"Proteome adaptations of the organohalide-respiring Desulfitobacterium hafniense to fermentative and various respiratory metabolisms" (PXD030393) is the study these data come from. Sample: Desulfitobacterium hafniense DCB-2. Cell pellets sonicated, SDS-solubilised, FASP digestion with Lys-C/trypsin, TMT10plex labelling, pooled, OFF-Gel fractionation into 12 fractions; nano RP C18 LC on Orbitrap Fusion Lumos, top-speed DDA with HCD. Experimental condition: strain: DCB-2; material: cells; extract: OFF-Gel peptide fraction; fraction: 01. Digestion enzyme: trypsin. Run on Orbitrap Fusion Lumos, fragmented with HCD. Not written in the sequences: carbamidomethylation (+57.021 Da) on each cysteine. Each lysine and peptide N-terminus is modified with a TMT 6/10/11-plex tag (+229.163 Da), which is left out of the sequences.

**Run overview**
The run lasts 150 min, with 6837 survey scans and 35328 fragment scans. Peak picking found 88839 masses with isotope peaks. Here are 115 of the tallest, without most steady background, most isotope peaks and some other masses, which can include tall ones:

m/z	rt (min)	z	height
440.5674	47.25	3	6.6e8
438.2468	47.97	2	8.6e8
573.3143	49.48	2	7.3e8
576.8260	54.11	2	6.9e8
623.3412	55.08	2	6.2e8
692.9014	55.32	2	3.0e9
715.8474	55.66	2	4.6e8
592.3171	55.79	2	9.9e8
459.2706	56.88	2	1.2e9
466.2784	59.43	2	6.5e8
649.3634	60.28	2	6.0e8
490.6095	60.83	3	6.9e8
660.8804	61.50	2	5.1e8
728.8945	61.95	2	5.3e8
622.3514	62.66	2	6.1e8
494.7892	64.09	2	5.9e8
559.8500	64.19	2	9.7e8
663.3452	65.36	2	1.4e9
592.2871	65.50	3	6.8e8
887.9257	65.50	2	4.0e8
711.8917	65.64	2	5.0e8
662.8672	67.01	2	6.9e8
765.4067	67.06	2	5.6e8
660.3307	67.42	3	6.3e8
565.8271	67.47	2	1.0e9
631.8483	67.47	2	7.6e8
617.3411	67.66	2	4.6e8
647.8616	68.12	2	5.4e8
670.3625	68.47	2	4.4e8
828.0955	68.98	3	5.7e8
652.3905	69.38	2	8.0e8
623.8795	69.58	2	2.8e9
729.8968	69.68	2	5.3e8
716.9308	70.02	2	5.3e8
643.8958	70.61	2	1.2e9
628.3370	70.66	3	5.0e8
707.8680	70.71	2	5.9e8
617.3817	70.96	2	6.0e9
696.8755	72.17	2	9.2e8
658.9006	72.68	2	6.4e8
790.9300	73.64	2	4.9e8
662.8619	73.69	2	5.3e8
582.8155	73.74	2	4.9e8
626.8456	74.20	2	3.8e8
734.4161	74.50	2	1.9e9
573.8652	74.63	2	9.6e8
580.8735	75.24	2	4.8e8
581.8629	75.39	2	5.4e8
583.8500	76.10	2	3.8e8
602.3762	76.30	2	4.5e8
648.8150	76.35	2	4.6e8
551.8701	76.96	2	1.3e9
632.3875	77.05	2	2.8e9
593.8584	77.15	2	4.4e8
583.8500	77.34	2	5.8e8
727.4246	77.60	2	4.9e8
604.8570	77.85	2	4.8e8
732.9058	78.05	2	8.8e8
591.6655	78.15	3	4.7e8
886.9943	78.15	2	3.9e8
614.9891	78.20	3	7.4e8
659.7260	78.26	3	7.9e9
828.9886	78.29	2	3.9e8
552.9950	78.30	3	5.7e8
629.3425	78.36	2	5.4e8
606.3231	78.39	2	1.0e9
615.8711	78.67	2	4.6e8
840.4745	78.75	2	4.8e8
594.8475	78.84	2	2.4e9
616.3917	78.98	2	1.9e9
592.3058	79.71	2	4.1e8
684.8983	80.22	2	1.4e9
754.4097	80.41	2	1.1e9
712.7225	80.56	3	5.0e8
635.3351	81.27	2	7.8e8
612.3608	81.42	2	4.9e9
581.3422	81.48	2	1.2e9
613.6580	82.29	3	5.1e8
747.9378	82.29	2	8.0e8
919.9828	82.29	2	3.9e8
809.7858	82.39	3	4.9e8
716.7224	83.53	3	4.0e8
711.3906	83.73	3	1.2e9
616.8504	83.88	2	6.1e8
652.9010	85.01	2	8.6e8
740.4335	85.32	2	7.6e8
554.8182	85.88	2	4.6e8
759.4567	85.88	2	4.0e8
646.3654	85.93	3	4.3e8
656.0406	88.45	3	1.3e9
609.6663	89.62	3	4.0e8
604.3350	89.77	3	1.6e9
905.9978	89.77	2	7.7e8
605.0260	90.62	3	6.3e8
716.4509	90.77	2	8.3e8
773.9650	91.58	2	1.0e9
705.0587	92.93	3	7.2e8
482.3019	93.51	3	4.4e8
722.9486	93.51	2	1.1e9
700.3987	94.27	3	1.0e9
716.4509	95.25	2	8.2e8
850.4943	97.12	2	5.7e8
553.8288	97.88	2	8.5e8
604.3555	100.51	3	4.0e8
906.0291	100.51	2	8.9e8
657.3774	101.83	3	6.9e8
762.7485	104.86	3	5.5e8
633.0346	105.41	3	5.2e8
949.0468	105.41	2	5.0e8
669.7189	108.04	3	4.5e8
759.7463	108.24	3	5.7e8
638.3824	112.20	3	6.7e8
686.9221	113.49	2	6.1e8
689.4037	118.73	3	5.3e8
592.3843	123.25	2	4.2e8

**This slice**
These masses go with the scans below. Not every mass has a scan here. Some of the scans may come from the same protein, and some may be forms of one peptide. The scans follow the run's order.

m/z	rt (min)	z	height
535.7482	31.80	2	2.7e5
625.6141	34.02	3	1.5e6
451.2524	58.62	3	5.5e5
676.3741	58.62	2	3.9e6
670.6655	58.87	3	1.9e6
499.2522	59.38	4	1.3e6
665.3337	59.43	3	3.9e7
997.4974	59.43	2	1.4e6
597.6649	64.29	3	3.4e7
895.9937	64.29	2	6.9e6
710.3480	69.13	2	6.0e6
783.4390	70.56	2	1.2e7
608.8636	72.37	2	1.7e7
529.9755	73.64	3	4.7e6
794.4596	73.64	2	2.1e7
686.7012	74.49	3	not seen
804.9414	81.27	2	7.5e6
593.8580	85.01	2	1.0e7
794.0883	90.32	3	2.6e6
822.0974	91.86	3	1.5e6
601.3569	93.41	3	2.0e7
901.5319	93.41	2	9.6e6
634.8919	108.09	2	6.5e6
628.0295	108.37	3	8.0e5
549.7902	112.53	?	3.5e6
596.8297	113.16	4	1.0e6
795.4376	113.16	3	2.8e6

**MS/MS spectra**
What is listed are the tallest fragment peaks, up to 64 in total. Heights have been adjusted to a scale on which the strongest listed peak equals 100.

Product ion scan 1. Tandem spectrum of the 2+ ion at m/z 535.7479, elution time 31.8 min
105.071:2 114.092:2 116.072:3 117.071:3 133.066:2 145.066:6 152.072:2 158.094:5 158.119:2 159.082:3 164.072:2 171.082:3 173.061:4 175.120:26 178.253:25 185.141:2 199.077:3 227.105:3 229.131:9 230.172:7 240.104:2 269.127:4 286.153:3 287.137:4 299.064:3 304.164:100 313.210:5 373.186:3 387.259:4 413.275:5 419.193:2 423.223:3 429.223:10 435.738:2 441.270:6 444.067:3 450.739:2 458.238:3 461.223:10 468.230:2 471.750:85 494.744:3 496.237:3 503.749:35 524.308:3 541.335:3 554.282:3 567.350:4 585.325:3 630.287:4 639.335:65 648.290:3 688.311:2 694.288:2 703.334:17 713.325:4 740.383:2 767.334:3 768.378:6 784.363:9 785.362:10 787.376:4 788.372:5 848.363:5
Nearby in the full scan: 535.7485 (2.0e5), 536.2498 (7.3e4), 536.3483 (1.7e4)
Peptide matches: no peptide assigned

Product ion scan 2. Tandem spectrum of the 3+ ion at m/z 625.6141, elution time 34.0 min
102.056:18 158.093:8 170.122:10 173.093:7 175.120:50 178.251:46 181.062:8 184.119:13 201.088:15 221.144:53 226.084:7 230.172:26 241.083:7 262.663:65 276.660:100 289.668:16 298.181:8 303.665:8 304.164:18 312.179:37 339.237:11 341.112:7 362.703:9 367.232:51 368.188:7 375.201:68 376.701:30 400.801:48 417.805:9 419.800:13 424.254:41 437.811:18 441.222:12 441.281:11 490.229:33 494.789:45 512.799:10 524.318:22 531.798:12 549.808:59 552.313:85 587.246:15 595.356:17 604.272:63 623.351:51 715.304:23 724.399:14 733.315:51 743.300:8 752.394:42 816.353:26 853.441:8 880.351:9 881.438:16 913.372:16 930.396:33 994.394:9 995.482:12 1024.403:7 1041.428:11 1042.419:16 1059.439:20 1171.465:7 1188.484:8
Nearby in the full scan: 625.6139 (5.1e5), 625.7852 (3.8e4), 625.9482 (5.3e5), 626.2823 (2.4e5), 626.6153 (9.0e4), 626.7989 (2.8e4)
Peptide matches: {"HGQAEENM(+15.99)ENDAER": "99%"}
Protein: Phosphohistidine phosphatase, SixA (Dhaf_2108, B8FS06)
Fragment assignments:
y1: 175.120
y2: 304.164
y3: 375.201
y4: 490.229
y5: 604.272
y6: 733.315
y7: 880.351
y8: 994.394
b1: 367.232
b1++: 184.119
b2: 424.254
b3: 552.313
b3++: 276.660
b4: 623.351
b4++: 312.179
b5: 752.394
b5++: 376.701
b6: 881.438
b6++: 441.222
b7: 995.482
y1-NH3: 158.093
y5-NH3: 587.246
y6-H2O: 715.304
y7-CH4SO: 816.353
y8-CH4SO: 930.396
y9-CH4SO: 1059.439
y10-CH4SO: 1188.484
b4-NH3++: 303.665
b5-NH3++: 368.188
a1: 339.237
a3: 524.318
a4: 595.356
a5: 724.399
a6: 853.441
AE-CO internal: 173.093
AE internal: 201.088
E immonium: 102.056
intact tag: 230.172

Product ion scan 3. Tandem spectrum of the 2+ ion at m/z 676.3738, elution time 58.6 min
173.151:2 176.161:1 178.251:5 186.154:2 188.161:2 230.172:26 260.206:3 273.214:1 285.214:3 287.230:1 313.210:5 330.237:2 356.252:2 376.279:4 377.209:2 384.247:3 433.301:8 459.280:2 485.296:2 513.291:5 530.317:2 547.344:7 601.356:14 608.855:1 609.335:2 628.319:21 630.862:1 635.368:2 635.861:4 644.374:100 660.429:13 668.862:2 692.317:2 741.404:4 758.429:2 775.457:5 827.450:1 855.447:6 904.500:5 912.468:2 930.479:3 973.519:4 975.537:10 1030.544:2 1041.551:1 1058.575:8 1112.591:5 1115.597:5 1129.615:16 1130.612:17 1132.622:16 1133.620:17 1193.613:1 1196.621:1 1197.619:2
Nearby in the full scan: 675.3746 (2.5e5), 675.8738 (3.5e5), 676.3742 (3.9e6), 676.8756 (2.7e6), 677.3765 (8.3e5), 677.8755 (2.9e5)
Peptide matches: {"M(+15.99)AEDLNGK": "99%"}
Protein: RNP-1 like RNA-binding protein (Dhaf_4331, B8FUR6)
Fragment assignments:
y1: 376.279
y2: 433.301
y3: 547.344
y4: 660.429
y5: 775.457
y6: 904.500
y7: 975.537
b1: 377.209
b4: 692.317
y3-NH3: 530.317
y5-NH3: 758.429
b2-CH4SO: 384.247
b3-CH4SO: 513.291
b4-CH4SO: 628.319
b5-CH4SO: 741.404
b6-CH4SO: 855.447
b7-CH4SO: 912.468
p-CH4SO++: 644.374
intact tag: 230.172

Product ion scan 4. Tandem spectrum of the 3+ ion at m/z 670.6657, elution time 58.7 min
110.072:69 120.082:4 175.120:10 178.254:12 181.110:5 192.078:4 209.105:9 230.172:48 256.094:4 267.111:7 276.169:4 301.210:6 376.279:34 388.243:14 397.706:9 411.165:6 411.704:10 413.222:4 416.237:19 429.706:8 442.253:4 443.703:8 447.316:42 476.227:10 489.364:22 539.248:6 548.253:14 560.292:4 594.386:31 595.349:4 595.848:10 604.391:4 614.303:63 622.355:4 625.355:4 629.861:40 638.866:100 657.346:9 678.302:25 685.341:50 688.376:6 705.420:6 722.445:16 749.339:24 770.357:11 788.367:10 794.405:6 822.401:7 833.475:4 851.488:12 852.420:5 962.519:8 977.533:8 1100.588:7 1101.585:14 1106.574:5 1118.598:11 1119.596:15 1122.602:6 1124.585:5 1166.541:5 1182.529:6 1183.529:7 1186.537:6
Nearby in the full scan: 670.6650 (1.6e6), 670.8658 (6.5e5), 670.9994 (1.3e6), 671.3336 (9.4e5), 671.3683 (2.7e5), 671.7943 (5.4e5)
Peptide matches: no peptide assigned

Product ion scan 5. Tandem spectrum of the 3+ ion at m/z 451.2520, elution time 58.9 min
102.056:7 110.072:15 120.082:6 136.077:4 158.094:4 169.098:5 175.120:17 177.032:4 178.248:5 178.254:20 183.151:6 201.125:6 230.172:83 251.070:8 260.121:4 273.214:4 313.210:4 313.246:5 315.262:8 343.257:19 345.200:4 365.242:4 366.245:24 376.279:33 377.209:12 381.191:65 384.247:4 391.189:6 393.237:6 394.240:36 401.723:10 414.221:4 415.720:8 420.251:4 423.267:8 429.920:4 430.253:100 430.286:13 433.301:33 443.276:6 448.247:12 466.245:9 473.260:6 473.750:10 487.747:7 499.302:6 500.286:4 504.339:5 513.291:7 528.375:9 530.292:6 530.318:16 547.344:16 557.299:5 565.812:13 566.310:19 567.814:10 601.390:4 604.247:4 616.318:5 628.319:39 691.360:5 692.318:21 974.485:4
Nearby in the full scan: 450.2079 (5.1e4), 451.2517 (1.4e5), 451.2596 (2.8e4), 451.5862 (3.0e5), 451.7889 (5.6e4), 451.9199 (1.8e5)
The same neutral mass as scan 3, at another charge and at about the same time. Shared peaks include that scan's b1, b4, y1, y2 and y3.
Peptide matches: {"M(+15.99)AEDLNGK": "99%"}
Protein: RNP-1 like RNA-binding protein (Dhaf_4331, B8FUR6)
Fragment assignments:
y1: 376.279
y2: 433.301
y3: 547.344
b1: 377.209
b2: 448.247
b4: 692.318
y3-NH3: 530.318
b2-CH4SO: 384.247
b3-CH4SO: 513.291
b4-CH4SO: 628.319
a2: 420.251
p-CH4SO+++: 429.920
E immonium: 102.056
intact tag: 230.172

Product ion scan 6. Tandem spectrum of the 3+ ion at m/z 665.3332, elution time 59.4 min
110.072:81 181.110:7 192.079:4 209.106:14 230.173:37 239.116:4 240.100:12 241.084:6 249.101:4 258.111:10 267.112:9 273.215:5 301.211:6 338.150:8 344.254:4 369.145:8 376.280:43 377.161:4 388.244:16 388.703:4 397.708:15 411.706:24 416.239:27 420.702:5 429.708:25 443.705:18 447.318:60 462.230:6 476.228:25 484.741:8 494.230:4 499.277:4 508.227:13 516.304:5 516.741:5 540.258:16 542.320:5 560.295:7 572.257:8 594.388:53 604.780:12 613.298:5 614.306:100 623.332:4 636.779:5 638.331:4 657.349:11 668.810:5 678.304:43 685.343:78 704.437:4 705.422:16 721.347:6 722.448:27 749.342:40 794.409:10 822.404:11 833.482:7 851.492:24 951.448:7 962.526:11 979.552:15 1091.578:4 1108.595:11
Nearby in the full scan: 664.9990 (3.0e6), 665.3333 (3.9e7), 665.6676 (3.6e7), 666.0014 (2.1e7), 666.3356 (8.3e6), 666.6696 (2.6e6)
Peptide matches: {"ADM(+15.99)DAHEQEQFAK": "99%"}
Protein: Methyl-accepting chemotaxis sensory transducer (Dhaf_2112, B8FS10)
Fragment assignments:
y1: 376.280
y2: 447.318
y3: 594.388
y4: 722.448
y5: 851.492
y6: 979.552
y7: 1108.595
y8++: 623.332
b1: 301.211
b2: 416.239
b4: 678.304
b5: 749.342
b6++: 443.705
b7++: 508.227
b8++: 572.257
b9++: 636.779
y4-H2O: 704.437
y4-NH3: 705.422
y5-H2O: 833.482
y6-NH3: 962.526
y7-NH3: 1091.578
b3-CH4SO: 499.277
b4-CH4SO: 614.306
b5-CH4SO: 685.343
b6-CH4SO: 822.404
b7-CH4SO: 951.448
a1: 273.215
a2: 388.244
a5: 721.347
AH-CO internal: 181.110
AH internal: 209.106
HE-CO internal: 239.116
EQ-H2O internal: 240.100
HE-H2O internal: 249.101
EQ internal: 258.111
HE internal: 267.112
AHE internal: 338.150
H immonium: 110.072
intact tag: 230.173

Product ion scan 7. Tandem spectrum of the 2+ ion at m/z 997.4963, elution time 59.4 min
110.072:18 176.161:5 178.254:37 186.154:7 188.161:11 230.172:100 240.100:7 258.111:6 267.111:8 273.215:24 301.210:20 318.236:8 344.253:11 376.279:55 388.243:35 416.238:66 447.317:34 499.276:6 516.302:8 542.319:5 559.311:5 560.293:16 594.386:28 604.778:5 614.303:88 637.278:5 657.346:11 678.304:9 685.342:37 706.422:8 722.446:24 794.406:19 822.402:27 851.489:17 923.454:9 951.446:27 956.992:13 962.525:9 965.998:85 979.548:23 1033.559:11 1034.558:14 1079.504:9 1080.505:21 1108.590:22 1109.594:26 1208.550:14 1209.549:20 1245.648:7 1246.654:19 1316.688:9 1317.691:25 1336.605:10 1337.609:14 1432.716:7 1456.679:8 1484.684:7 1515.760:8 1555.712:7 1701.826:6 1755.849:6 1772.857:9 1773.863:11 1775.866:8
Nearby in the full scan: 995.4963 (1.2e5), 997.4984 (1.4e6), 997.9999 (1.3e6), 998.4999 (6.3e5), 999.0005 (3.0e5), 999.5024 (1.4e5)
Same neutral mass as scan 6, in a different charge state and at about the same time. Shared peaks include that scan's b4, y1, y2, y3, y4, y5, y6 and y7.
Peptide matches: {"ADM(+15.99)DAHEQEQFAK": "99%"}
Protein: Methyl-accepting chemotaxis sensory transducer (Dhaf_2112, B8FS10)
Fragment assignments:
y1: 376.279
y2: 447.317
y3: 594.386
y4: 722.446
y5: 851.489
y6: 979.548
y7: 1108.590
y8: 1245.648
y9: 1316.688
b1: 301.210
b2: 416.238
b4: 678.304
y6-NH3: 962.525
b3-CH4SO: 499.276
b4-CH4SO: 614.303
b5-CH4SO: 685.342
b6-CH4SO: 822.402
b7-CH4SO: 951.446
b8-CH4SO: 1079.504
b9-CH4SO: 1208.550
b10-CH4SO: 1336.605
a1: 273.215
a2: 388.243
H immonium: 110.072
intact tag: 230.172
y7 isotope: 1109.594
b9-CH4SO isotope: 1209.549
b10-CH4SO isotope: 1337.609

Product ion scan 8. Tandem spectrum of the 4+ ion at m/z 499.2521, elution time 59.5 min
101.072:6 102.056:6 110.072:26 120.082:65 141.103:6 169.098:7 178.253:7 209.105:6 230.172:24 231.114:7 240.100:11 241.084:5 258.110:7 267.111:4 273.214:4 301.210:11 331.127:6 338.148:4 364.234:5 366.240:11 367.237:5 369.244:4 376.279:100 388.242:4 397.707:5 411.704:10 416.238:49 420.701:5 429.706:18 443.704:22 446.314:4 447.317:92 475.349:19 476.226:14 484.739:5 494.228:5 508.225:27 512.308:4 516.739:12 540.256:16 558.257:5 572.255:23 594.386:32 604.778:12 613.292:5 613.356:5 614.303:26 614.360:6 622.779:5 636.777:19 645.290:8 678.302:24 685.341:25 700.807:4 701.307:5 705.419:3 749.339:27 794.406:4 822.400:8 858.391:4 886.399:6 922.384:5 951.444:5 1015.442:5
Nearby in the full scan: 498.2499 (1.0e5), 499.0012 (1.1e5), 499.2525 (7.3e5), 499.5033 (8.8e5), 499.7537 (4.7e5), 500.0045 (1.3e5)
The same neutral mass as scan 7, at another charge and at about the same time. Recurring here: scan 7's b1, b2, b4, y1, y2 and y3.
Peptide matches: {"ADM(+15.99)DAHEQEQFAK": "99%"}
Protein: Methyl-accepting chemotaxis sensory transducer (Dhaf_2112, B8FS10)
Fragment assignments:
y1: 376.279
y2: 447.317
y3: 594.386
b1: 301.210
b2: 416.238
b4: 678.302
b5: 749.339
b6: 886.399
b6++: 443.704
b7: 1015.442
b7++: 508.225
b8++: 572.255
b9++: 636.777
b10++: 700.807
y4-NH3: 705.419
b4-CH4SO: 614.303
b5-CH4SO: 685.341
b6-CH4SO: 822.400
b7-CH4SO: 951.444
a1: 273.214
a2: 388.242
AH internal: 209.105
EQ-H2O internal: 240.100
EQ internal: 258.110
HE internal: 267.111
AHE internal: 338.148
Q immonium: 101.072
E immonium: 102.056
H immonium: 110.072
F immonium: 120.082
intact tag: 230.172
b10++ isotope: 701.307

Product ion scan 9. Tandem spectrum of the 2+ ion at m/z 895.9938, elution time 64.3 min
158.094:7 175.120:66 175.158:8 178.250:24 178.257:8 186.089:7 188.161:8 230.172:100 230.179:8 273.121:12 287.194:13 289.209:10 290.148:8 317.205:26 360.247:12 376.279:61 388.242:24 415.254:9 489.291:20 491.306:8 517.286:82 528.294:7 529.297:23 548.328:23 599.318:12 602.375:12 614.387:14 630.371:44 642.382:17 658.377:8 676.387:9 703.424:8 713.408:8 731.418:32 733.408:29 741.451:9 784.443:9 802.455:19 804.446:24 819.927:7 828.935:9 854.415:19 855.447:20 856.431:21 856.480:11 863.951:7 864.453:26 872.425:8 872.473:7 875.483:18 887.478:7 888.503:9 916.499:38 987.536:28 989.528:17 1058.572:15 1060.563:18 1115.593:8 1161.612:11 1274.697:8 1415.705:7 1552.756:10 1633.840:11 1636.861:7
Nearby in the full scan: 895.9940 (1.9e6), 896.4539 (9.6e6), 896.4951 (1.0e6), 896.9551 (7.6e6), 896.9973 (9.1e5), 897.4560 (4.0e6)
Peptide matches: {"SAELTANAAGQGDK": "99%"}
Protein: Methyl-accepting chemotaxis sensory transducer (Dhaf_2112, B8FS10)
Fragment assignments:
y1: 376.279
y2: 491.306
y3: 548.328
y4: 676.387
y5: 733.408
y6: 804.446
y7: 875.483
y8: 989.528
y9: 1060.563
y10: 1161.612
y11: 1274.697
b1: 317.205
b2: 388.242
b3: 517.286
b4: 630.371
b5: 731.418
b6: 802.455
b7: 916.499
b8: 987.536
b9: 1058.572
b10: 1115.593
b13: 1415.705
y4-H2O: 658.377
b5-H2O: 713.408
b6-H2O: 784.443
a1: 289.209
a2: 360.247
a3: 489.291
a4: 602.375
a5: 703.424
a7: 888.503
p-NH3++: 887.478
AN-CO internal: 158.094
AN internal: 186.089
intact tag: 230.172

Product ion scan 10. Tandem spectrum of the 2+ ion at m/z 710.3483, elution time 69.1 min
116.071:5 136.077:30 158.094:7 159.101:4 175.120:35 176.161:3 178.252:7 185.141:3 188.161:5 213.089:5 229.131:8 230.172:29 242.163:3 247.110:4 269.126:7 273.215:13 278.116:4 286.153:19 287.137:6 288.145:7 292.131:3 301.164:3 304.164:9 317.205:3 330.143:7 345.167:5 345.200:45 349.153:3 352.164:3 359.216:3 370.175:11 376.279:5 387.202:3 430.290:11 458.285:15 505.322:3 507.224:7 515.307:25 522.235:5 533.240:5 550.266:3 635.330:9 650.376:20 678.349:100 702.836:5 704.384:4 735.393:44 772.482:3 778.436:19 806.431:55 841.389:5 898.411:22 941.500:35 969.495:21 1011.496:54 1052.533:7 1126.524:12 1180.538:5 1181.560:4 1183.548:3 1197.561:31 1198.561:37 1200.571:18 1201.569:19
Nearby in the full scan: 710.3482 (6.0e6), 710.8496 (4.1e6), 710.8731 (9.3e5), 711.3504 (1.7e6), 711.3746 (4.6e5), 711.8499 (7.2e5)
Peptide matches: {"DLGYGAYM(+15.99)ER": "99%"}
Protein: Copper-exporting P-type ATPase (Dhaf_3727, B8FRI3)
Fragment assignments:
y1: 175.120
y2: 304.164
b1: 345.200
b2: 458.285
b3: 515.307
b5: 735.393
b6: 806.431
b7: 969.495
y1-NH3: 158.094
y2-H2O: 286.153
y2-NH3: 287.137
y3-CH4SO: 387.202
y4-CH4SO: 550.266
y7-CH4SO: 841.389
y8-CH4SO: 898.411
y9-CH4SO: 1011.496
b8-CH4SO: 1052.533
a1: 317.205
a2: 430.290
a6: 778.436
a7: 941.500
p-CH4SO++: 678.349
GYG internal: 278.116
YGA internal: 292.131
GYGA internal: 349.153
Y immonium: 136.077
intact tag: 230.172

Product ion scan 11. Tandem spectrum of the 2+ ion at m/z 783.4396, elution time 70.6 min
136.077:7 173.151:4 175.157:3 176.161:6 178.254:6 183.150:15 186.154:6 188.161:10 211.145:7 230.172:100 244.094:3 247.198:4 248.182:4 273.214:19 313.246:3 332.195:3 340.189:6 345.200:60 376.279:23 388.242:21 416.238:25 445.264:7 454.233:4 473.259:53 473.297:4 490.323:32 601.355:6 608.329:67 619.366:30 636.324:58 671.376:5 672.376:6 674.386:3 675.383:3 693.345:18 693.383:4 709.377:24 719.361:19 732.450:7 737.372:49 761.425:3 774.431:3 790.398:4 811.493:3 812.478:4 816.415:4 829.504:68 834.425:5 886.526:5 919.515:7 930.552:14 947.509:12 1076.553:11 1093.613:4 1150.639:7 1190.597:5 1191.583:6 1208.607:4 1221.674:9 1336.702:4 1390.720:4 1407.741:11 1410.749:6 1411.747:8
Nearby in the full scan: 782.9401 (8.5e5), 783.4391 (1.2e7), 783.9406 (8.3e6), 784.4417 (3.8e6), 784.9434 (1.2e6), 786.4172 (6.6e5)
Peptide matches: {"DAGYTPIENK": "99%"}
Protein: Copper-exporting P-type ATPase (Dhaf_3727, B8FRI3)
Fragment assignments:
y1: 376.279
y2: 490.323
y3: 619.366
y4: 732.450
y5: 829.504
y6: 930.552
y7: 1093.613
y8: 1150.639
y9: 1221.674
b1: 345.200
b2: 416.238
b3: 473.259
b4: 636.324
b5: 737.372
b6: 834.425
b7: 947.509
b8: 1076.553
b9: 1190.597
y2-NH3: 473.297
y3-H2O: 601.355
y5-H2O: 811.493
y5-NH3: 812.478
b5-H2O: 719.361
b6-H2O: 816.415
a2: 388.242
a3: 445.264
a4: 608.329
a5: 709.377
a7: 919.515
p-H2O++: 774.431
PI-CO internal: 183.150
PI internal: 211.145
EN internal: 244.094
PIE internal: 340.189
PIEN internal: 454.233
Y immonium: 136.077
intact tag: 230.172

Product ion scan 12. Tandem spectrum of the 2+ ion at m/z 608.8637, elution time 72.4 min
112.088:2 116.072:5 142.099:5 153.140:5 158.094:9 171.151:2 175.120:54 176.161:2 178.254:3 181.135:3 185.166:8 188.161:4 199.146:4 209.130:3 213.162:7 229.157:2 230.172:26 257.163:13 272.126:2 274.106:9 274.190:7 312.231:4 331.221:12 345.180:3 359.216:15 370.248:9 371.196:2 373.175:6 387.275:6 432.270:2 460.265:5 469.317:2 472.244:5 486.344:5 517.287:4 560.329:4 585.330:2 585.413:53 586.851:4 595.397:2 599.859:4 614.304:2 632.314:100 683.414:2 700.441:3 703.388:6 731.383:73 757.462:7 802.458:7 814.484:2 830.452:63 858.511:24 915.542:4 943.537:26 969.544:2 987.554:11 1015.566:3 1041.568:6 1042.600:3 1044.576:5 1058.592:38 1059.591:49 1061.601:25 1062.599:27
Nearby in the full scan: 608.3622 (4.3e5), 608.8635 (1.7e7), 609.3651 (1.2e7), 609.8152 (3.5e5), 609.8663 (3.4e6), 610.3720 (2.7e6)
Peptide matches: {"ETGDVVLVR": "99%"}
Protein: Copper-exporting P-type ATPase (Dhaf_3727, B8FRI3)
Fragment assignments:
y1: 175.120
y2: 274.190
y3: 387.275
y4: 486.344
y5: 585.413
y6: 700.441
y7: 757.462
y8: 858.511
b1: 359.216
b2: 460.265
b3: 517.287
b4: 632.314
b5: 731.383
b6: 830.452
b7: 943.537
b8: 1042.600
y1-NH3: 158.094
y2-NH3: 257.163
y3-NH3: 370.248
y4-NH3: 469.317
y6-NH3: 683.414
b4-H2O: 614.304
a1: 331.221
a2: 432.270
a5: 703.388
a6: 802.458
a7: 915.542
p-H2O++: 599.859
VV-CO internal: 171.151
VL-CO internal: 185.166
VV internal: 199.146
VL internal: 213.162
GDV internal: 272.126
TGD internal: 274.106
VVL internal: 312.231
GDVV internal: 371.196
TGDV internal: 373.175
R-NH3 immonium: 112.088
intact tag: 230.172

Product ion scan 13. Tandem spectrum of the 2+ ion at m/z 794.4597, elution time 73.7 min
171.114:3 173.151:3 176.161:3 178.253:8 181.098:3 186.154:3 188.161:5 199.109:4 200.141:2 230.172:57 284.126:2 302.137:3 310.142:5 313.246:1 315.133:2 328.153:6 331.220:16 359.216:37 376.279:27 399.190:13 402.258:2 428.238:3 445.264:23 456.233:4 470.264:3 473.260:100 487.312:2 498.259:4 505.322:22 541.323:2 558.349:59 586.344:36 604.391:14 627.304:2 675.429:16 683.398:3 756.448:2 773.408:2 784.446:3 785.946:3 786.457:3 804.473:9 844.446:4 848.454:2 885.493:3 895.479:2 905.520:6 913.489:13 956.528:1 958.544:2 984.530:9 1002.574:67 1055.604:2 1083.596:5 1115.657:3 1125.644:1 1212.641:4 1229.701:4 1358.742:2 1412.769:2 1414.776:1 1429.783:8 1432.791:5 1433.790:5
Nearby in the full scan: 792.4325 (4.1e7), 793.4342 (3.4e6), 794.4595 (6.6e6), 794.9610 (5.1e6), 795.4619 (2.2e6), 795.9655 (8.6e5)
Peptide matches: {"ENIPTEAVEK": "99%"}
Protein: Copper-exporting P-type ATPase (Dhaf_3727, B8FRI3)
Fragment assignments:
y1: 376.279
y2: 505.322
y3: 604.391
y4: 675.429
y5: 804.473
y6: 905.520
y7: 1002.574
y8: 1115.657
y9: 1229.701
b1: 359.216
b2: 473.260
b3: 586.344
b4: 683.398
b5: 784.446
b6: 913.489
b7: 984.530
b8: 1083.596
b9: 1212.641
y2-H2O: 487.312
y5-H2O: 786.457
b2-NH3: 456.233
b6-H2O: 895.479
a1: 331.220
a2: 445.264
a3: 558.349
a5: 756.448
a6: 885.493
a7: 956.528
a8: 1055.604
p-NH3++: 785.946
AV internal: 171.114
PT-H2O internal: 181.098
PT internal: 199.109
TEA-H2O internal: 284.126
TEA internal: 302.137
PTE-H2O internal: 310.142
PTE internal: 328.153
PTEA internal: 399.190
PTEAV internal: 498.259
PTEAVE internal: 627.304
intact tag: 230.172

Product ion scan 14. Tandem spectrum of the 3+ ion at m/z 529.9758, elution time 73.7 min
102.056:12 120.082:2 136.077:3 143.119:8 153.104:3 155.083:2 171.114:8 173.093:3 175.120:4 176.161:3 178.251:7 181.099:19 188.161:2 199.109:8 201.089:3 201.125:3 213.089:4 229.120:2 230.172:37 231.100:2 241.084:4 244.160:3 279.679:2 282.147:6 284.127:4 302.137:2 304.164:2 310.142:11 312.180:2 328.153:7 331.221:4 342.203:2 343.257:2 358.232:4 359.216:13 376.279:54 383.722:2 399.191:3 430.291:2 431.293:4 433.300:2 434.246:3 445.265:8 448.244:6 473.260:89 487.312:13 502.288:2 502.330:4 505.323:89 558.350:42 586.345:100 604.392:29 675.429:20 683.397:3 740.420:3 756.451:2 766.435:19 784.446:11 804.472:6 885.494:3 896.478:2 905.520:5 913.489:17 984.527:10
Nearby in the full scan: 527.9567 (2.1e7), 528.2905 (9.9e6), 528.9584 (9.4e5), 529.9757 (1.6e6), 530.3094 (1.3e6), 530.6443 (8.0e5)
Same neutral mass as scan 13, at another charge and at about the same time. Recurring here: scan 13's b6, b7, y1, y2, y3, y4, y5 and y6.
Peptide matches: {"ENIPTEAVEK": "99%"}
Protein: Copper-exporting P-type ATPase (Dhaf_3727, B8FRI3)
Fragment assignments:
y1: 376.279
y2: 505.323
y3: 604.392
y4: 675.429
y5: 804.472
y6: 905.520
b1: 359.216
b2: 473.260
b3: 586.345
b4: 683.397
b5: 784.446
b6: 913.489
b7: 984.527
y2-H2O: 487.312
y2-H2O++: 244.160
b5-H2O: 766.435
a1: 331.221
a2: 445.265
a3: 558.350
a5: 756.451
a6: 885.494
AV-CO internal: 143.119
AV internal: 171.114
EA-CO internal: 173.093
PT-H2O internal: 181.099
PT internal: 199.109
EA internal: 201.089
VE-CO internal: 201.125
TE-H2O internal: 213.089
VE internal: 229.120
TE internal: 231.100
TEA-H2O internal: 284.127
TEA internal: 302.137
PTE-H2O internal: 310.142
PTE internal: 328.153
PTEA internal: 399.191
E immonium: 102.056
intact tag: 230.172

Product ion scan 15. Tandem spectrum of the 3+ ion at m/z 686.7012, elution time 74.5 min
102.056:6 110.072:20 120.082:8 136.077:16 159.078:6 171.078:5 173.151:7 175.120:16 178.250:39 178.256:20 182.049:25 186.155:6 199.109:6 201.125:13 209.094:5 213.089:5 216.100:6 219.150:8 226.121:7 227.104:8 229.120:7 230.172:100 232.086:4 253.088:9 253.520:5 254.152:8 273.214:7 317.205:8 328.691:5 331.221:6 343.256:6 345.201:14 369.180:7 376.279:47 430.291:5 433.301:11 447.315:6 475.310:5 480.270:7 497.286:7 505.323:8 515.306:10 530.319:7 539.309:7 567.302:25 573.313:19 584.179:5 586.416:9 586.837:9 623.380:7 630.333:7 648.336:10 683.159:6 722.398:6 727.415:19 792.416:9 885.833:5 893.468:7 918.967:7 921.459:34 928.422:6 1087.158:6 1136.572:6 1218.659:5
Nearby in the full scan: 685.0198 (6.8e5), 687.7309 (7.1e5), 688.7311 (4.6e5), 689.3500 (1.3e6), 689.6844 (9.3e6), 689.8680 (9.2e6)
Peptide matches: unassigned

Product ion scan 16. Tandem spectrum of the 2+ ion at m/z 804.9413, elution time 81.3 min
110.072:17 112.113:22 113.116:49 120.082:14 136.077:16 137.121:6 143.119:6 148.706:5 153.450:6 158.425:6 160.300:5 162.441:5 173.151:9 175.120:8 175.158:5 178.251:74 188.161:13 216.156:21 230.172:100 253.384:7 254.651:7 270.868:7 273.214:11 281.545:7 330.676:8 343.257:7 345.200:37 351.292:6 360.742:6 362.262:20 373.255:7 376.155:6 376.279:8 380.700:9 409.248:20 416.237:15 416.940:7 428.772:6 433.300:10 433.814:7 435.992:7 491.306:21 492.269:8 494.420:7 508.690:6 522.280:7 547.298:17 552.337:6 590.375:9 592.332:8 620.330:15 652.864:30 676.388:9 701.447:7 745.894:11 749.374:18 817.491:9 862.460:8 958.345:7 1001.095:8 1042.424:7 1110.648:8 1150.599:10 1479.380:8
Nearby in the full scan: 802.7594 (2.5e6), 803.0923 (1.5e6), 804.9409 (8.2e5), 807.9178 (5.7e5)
Peptide matches: {"DFQELANEGK": "99%"}
Protein: Copper-exporting P-type ATPase (Dhaf_3727, B8FRI3)
Fragment assignments:
y1: 376.279
y2: 433.300
y4: 676.388
b1: 345.200
b2: 492.269
b3: 620.330
b4: 749.374
b5: 862.460
a3: 592.332
F immonium: 120.082
intact tag: 230.172

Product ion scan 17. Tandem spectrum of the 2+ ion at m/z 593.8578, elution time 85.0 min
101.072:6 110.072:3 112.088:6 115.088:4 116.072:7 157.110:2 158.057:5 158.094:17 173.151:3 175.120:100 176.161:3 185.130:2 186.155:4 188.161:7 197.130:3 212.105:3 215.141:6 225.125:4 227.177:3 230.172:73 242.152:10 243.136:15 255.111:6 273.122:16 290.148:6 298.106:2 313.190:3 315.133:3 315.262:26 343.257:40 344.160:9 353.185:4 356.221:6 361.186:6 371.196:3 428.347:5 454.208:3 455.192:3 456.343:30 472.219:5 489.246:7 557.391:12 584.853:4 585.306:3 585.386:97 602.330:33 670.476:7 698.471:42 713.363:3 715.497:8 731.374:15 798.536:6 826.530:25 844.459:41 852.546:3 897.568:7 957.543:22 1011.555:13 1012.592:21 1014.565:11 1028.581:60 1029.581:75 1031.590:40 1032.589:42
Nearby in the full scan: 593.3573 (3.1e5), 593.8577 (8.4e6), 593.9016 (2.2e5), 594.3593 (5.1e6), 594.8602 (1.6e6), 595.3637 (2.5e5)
Peptide matches: {"LLELQADR": "99%"}
Protein: Copper-exporting P-type ATPase (Dhaf_3727, B8FRI3)
Fragment assignments:
y1: 175.120
y2: 290.148
y3: 361.186
y4: 489.246
y5: 602.330
y6: 731.374
y7: 844.459
b1: 343.257
b2: 456.343
b3: 585.386
b4: 698.471
b5: 826.530
b6: 897.568
b7: 1012.592
y1-H2O: 157.110
y1-NH3: 158.094
y2-NH3: 273.122
y3-NH3: 344.160
y4-NH3: 472.219
y5-NH3: 585.306
y6-H2O: 713.363
a1: 315.262
a2: 428.347
a3: 557.391
a4: 670.476
a5: 798.536
p-H2O++: 584.853
LE-CO internal: 215.141
LE-H2O internal: 225.125
LQ internal: 242.152
LE internal: 243.136
LQA internal: 313.190
QAD internal: 315.133
ELQ-H2O internal: 353.185
LEL internal: 356.221
ELQ internal: 371.196
Q immonium: 101.072
R-NH3 immonium: 112.088
intact tag: 230.172

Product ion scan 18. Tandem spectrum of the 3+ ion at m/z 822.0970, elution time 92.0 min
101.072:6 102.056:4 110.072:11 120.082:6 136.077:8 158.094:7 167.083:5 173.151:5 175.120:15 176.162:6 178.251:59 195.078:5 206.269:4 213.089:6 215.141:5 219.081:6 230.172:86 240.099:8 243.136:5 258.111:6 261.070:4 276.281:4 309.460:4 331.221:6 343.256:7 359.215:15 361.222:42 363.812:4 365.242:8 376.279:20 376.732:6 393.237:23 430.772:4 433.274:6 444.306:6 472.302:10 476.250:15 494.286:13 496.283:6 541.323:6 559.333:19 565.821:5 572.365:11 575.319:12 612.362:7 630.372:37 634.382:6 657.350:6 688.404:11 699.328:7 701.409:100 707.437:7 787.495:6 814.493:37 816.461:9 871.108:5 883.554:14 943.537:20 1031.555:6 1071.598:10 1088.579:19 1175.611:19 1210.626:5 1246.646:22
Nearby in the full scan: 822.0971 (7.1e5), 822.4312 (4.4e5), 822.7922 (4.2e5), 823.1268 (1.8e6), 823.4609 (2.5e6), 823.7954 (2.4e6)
Peptide matches: {"EISAAIQ(+0.98)QM(+15.99)ASGSQQIVDSVR": "90%"}
Protein: Methyl-accepting chemotaxis sensory transducer (Dhaf_2112, B8FS10)
Fragment assignments:
y1: 175.120
y3: 361.222
y4: 476.250
y5: 575.319
y6: 688.404
y7: 816.461
y9: 1031.555
y10: 1088.579
y11: 1175.611
y12: 1246.646
b1: 359.215
b2: 472.302
b3: 559.333
b4: 630.372
b5: 701.409
b6: 814.493
b7: 943.537
b8: 1071.598
y1-NH3: 158.094
b3-H2O: 541.323
b4-H2O: 612.362
a1: 331.221
a2: 444.306
IQ(+0.98)-CO internal: 215.141
M(+15.99)A internal: 219.081
IQ(+0.98) internal: 243.136
Q(+0.98)Q internal: 258.111
Q immonium: 101.072
E immonium: 102.056
intact tag: 230.172

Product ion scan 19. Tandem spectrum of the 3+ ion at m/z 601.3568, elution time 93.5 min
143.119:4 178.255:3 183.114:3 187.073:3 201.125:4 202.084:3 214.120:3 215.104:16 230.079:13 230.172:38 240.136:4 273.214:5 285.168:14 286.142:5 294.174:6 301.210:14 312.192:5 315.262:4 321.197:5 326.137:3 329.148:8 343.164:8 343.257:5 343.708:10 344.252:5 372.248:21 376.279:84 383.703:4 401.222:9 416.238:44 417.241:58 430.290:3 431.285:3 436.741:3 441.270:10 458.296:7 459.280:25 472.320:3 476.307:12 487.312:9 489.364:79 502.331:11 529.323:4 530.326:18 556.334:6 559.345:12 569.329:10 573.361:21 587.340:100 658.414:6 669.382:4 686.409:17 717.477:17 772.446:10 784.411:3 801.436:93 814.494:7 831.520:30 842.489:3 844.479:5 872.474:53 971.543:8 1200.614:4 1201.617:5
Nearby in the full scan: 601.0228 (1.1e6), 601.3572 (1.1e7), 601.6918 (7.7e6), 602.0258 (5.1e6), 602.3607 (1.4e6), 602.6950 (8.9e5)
Peptide matches: {"AASQVDAVNDLLK": "99%"}
Protein: Methyl-accepting chemotaxis sensory transducer (Dhaf_2112, B8FS10)
Fragment assignments:
y1: 376.279
y2: 489.364
y4: 717.477
y5: 831.520
b1: 301.210
b2: 372.248
b3: 459.280
b4: 587.340
b5: 686.409
b6: 801.436
b7: 872.474
b8: 971.543
b10: 1200.614
y5-NH3: 814.494
b3-H2O: 441.270
b4-H2O: 569.329
b5-NH3: 669.382
b6-NH3: 784.411
a1: 273.214
a2: 344.252
a3: 431.285
a4: 559.345
a5: 658.414
a7: 844.479
DA internal: 187.073
ND-CO internal: 202.084
VN internal: 214.120
VD internal: 215.104
ND internal: 230.079
VDA internal: 286.142
VND internal: 329.148
QVD internal: 343.164
intact tag: 230.172
b10 isotope: 1201.617

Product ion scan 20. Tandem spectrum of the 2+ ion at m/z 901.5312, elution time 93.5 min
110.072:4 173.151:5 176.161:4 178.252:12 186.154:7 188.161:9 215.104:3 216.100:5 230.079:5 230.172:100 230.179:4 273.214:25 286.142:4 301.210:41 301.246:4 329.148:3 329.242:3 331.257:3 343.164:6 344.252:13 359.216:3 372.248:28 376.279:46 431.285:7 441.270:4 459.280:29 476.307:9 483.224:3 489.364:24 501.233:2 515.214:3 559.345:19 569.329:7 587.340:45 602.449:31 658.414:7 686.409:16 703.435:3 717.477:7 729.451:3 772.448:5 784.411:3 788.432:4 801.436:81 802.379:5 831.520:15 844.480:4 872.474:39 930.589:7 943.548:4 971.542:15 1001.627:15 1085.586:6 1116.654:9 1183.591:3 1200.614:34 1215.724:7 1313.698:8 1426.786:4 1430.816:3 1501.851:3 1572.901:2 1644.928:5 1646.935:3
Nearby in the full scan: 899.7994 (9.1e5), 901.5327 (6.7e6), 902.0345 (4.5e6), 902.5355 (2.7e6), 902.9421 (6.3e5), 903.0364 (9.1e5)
Same neutral mass as scan 19, in a different charge state and at about the same time. Recurring here: scan 19's b6, b7, b8, b10, y1, y2, y4 and y5.
Peptide matches: {"AASQVDAVNDLLK": "99%"}
Protein: Methyl-accepting chemotaxis sensory transducer (Dhaf_2112, B8FS10)
Fragment assignments:
y1: 376.279
y2: 489.364
y3: 602.449
y4: 717.477
y5: 831.520
y6: 930.589
y7: 1001.627
y8: 1116.654
y9: 1215.724
y11: 1430.816
y12: 1501.851
b1: 301.210
b2: 372.248
b3: 459.280
b4: 587.340
b5: 686.409
b6: 801.436
b7: 872.474
b8: 971.542
b9: 1085.586
b10: 1200.614
b11: 1313.698
b12: 1426.786
b3-H2O: 441.270
b4-H2O: 569.329
b6-NH3: 784.411
b10-NH3: 1183.591
a1: 273.214
a2: 344.252
a3: 431.285
a4: 559.345
a5: 658.414
a7: 844.480
a8: 943.548
VD internal: 215.104
SQ internal: 216.100
ND internal: 230.079
VDA internal: 286.142
VND internal: 329.148
QVD internal: 343.164
intact tag: 230.172

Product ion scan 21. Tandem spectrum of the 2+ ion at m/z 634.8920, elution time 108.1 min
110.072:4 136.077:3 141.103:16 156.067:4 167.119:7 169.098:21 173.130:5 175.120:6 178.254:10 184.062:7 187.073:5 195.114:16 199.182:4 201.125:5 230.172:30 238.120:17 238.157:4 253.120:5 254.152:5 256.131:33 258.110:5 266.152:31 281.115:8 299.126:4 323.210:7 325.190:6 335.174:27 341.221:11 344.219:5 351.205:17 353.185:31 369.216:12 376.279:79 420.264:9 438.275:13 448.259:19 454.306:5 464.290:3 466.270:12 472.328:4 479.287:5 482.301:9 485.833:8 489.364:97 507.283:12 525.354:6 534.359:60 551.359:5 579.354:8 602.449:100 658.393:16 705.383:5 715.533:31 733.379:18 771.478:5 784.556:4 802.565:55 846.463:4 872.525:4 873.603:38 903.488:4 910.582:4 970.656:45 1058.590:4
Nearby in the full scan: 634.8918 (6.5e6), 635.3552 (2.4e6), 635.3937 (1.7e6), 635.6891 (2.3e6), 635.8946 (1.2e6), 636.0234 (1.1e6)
Peptide matches: none found

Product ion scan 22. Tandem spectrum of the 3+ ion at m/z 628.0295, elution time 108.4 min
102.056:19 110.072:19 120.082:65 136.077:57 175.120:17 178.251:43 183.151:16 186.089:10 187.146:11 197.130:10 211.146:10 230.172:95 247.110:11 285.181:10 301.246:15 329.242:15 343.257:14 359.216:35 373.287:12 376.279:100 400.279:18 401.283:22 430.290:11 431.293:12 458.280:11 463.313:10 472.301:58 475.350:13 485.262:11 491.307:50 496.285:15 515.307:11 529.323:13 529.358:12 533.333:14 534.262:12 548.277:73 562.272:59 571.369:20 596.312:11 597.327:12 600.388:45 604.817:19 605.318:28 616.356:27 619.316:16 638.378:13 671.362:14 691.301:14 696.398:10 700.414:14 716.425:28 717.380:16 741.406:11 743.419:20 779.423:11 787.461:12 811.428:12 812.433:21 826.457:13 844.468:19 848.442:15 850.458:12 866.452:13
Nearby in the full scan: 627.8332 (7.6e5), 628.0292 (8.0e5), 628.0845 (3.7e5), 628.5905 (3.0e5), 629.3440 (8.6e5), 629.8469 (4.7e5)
Peptide matches: {"VAEVDTLLADYSK": "99%"}
Protein: Methyl-accepting chemotaxis sensory transducer (Dhaf_2112, B8FS10)
Fragment assignments:
y1: 376.279
y2: 463.313
y4: 741.406
b1: 329.242
b2: 400.279
b3: 529.323
b5: 743.419
b6: 844.468
b6-H2O: 826.457
a1: 301.246
E immonium: 102.056
Y immonium: 136.077
intact tag: 230.172

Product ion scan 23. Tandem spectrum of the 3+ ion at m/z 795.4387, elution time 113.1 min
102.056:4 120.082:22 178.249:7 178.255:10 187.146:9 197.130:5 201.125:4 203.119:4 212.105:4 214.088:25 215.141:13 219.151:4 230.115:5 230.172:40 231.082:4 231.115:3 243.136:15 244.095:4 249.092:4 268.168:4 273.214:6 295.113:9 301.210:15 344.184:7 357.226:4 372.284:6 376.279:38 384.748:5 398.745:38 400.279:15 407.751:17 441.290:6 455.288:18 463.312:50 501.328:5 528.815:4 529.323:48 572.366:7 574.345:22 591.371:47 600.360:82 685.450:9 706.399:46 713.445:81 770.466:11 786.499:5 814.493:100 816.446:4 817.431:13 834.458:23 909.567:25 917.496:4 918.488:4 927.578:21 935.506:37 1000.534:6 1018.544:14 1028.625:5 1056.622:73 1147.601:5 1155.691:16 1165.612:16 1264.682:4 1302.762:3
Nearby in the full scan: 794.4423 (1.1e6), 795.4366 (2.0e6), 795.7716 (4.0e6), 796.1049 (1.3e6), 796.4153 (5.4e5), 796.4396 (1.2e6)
Peptide matches: {"AVEALTLEVFM(+15.99)TQDQSK": "99%"}
Protein: Methyl-accepting chemotaxis sensory transducer (Dhaf_2112, B8FS10)
Fragment assignments:
y1: 376.279
y2: 463.312
y3: 591.371
y4: 706.399
y5: 834.458
y6: 935.506
b1: 301.210
b2: 400.279
b3: 529.323
b4: 600.360
b5: 713.445
b6: 814.493
b7: 927.578
b8: 1056.622
b9: 1155.691
b10: 1302.762
y3-NH3: 574.345
y5-H2O: 816.446
y5-NH3: 817.431
y6-H2O: 917.496
y6-NH3: 918.488
y7-CH4SO: 1018.544
y8-CH4SO: 1165.612
y9-CH4SO: 1264.682
b7-H2O: 909.567
a1: 273.214
a2: 372.284
a3: 501.328
a4: 572.366
a5: 685.450
a6: 786.499
a8: 1028.625
LT-CO internal: 187.146
LT-H2O internal: 197.130
TQ-H2O internal: 212.105
LT internal: 215.141
TQ internal: 230.115
M(+15.99)T-H2O internal: 231.082
LE internal: 243.136
QD internal: 244.095
M(+15.99)T internal: 249.092
FM(+15.99) internal: 295.113
TLE internal: 344.184
E immonium: 102.056
F immonium: 120.082
intact tag: 230.172

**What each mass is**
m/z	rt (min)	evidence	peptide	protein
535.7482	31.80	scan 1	unassigned	-
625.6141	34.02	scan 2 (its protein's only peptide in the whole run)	HGQAEENM(+15.99)ENDAER	Phosphohistidine phosphatase, SixA (B8FS06) (rests on one peptide)
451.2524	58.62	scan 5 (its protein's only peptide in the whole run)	M(+15.99)AEDLNGK	RNP-1 like RNA-binding protein (B8FUR6) (rests on one peptide)
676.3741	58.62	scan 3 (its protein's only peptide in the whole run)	M(+15.99)AEDLNGK	RNP-1 like RNA-binding protein (B8FUR6) (rests on one peptide)
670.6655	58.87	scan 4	unassigned	-
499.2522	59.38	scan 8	ADM(+15.99)DAHEQEQFAK	Methyl-accepting chemotaxis sensory transducer (B8FS10)
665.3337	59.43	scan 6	ADM(+15.99)DAHEQEQFAK	Methyl-accepting chemotaxis sensory transducer (B8FS10)
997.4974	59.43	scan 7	ADM(+15.99)DAHEQEQFAK	Methyl-accepting chemotaxis sensory transducer (B8FS10)
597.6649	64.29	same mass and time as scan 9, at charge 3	SAELTANAAGQGDK	Methyl-accepting chemotaxis sensory transducer (B8FS10)
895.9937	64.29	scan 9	SAELTANAAGQGDK	Methyl-accepting chemotaxis sensory transducer (B8FS10)
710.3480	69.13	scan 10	DLGYGAYM(+15.99)ER	Copper-exporting P-type ATPase (B8FRI3)
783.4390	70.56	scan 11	DAGYTPIENK	Copper-exporting P-type ATPase (B8FRI3)
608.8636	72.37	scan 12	ETGDVVLVR	Copper-exporting P-type ATPase (B8FRI3)
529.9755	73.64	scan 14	ENIPTEAVEK	Copper-exporting P-type ATPase (B8FRI3)
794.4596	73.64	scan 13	ENIPTEAVEK	Copper-exporting P-type ATPase (B8FRI3)
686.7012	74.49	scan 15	unassigned	-
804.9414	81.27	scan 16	DFQELANEGK	Copper-exporting P-type ATPase (B8FRI3)
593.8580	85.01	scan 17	LLELQADR	Copper-exporting P-type ATPase (B8FRI3)
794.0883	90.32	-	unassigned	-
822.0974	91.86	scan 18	EISAAIQ(+0.98)QM(+15.99)ASGSQQIVDSVR	Methyl-accepting chemotaxis sensory transducer (B8FS10)
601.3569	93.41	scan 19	AASQVDAVNDLLK	Methyl-accepting chemotaxis sensory transducer (B8FS10)
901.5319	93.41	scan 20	AASQVDAVNDLLK	Methyl-accepting chemotaxis sensory transducer (B8FS10)
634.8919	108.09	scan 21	unassigned	-
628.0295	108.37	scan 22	VAEVDTLLADYSK	Methyl-accepting chemotaxis sensory transducer (B8FS10)
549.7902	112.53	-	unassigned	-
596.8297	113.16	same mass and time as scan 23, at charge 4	AVEALTLEVFM(+15.99)TQDQSK	Methyl-accepting chemotaxis sensory transducer (B8FS10)
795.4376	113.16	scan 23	AVEALTLEVFM(+15.99)TQDQSK	Methyl-accepting chemotaxis sensory transducer (B8FS10)

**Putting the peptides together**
- Scans 6, 7, 8, 9, 18, 19, 20, 22 and 23: 6 peptides of Methyl-accepting chemotaxis sensory transducer (Dhaf_2112, B8FS10). These scans cover residues 65-81, 93-118, 153-165, 341-354 and 498-518 of its 571 residues.
- Scans 10, 11, 12, 13, 14, 16 and 17: 6 peptides of Copper-exporting P-type ATPase (Dhaf_3727, B8FRI3). These scans cover residues 241-250, 313-322, 456-463, 751-770 and 886-894 of its 976 residues.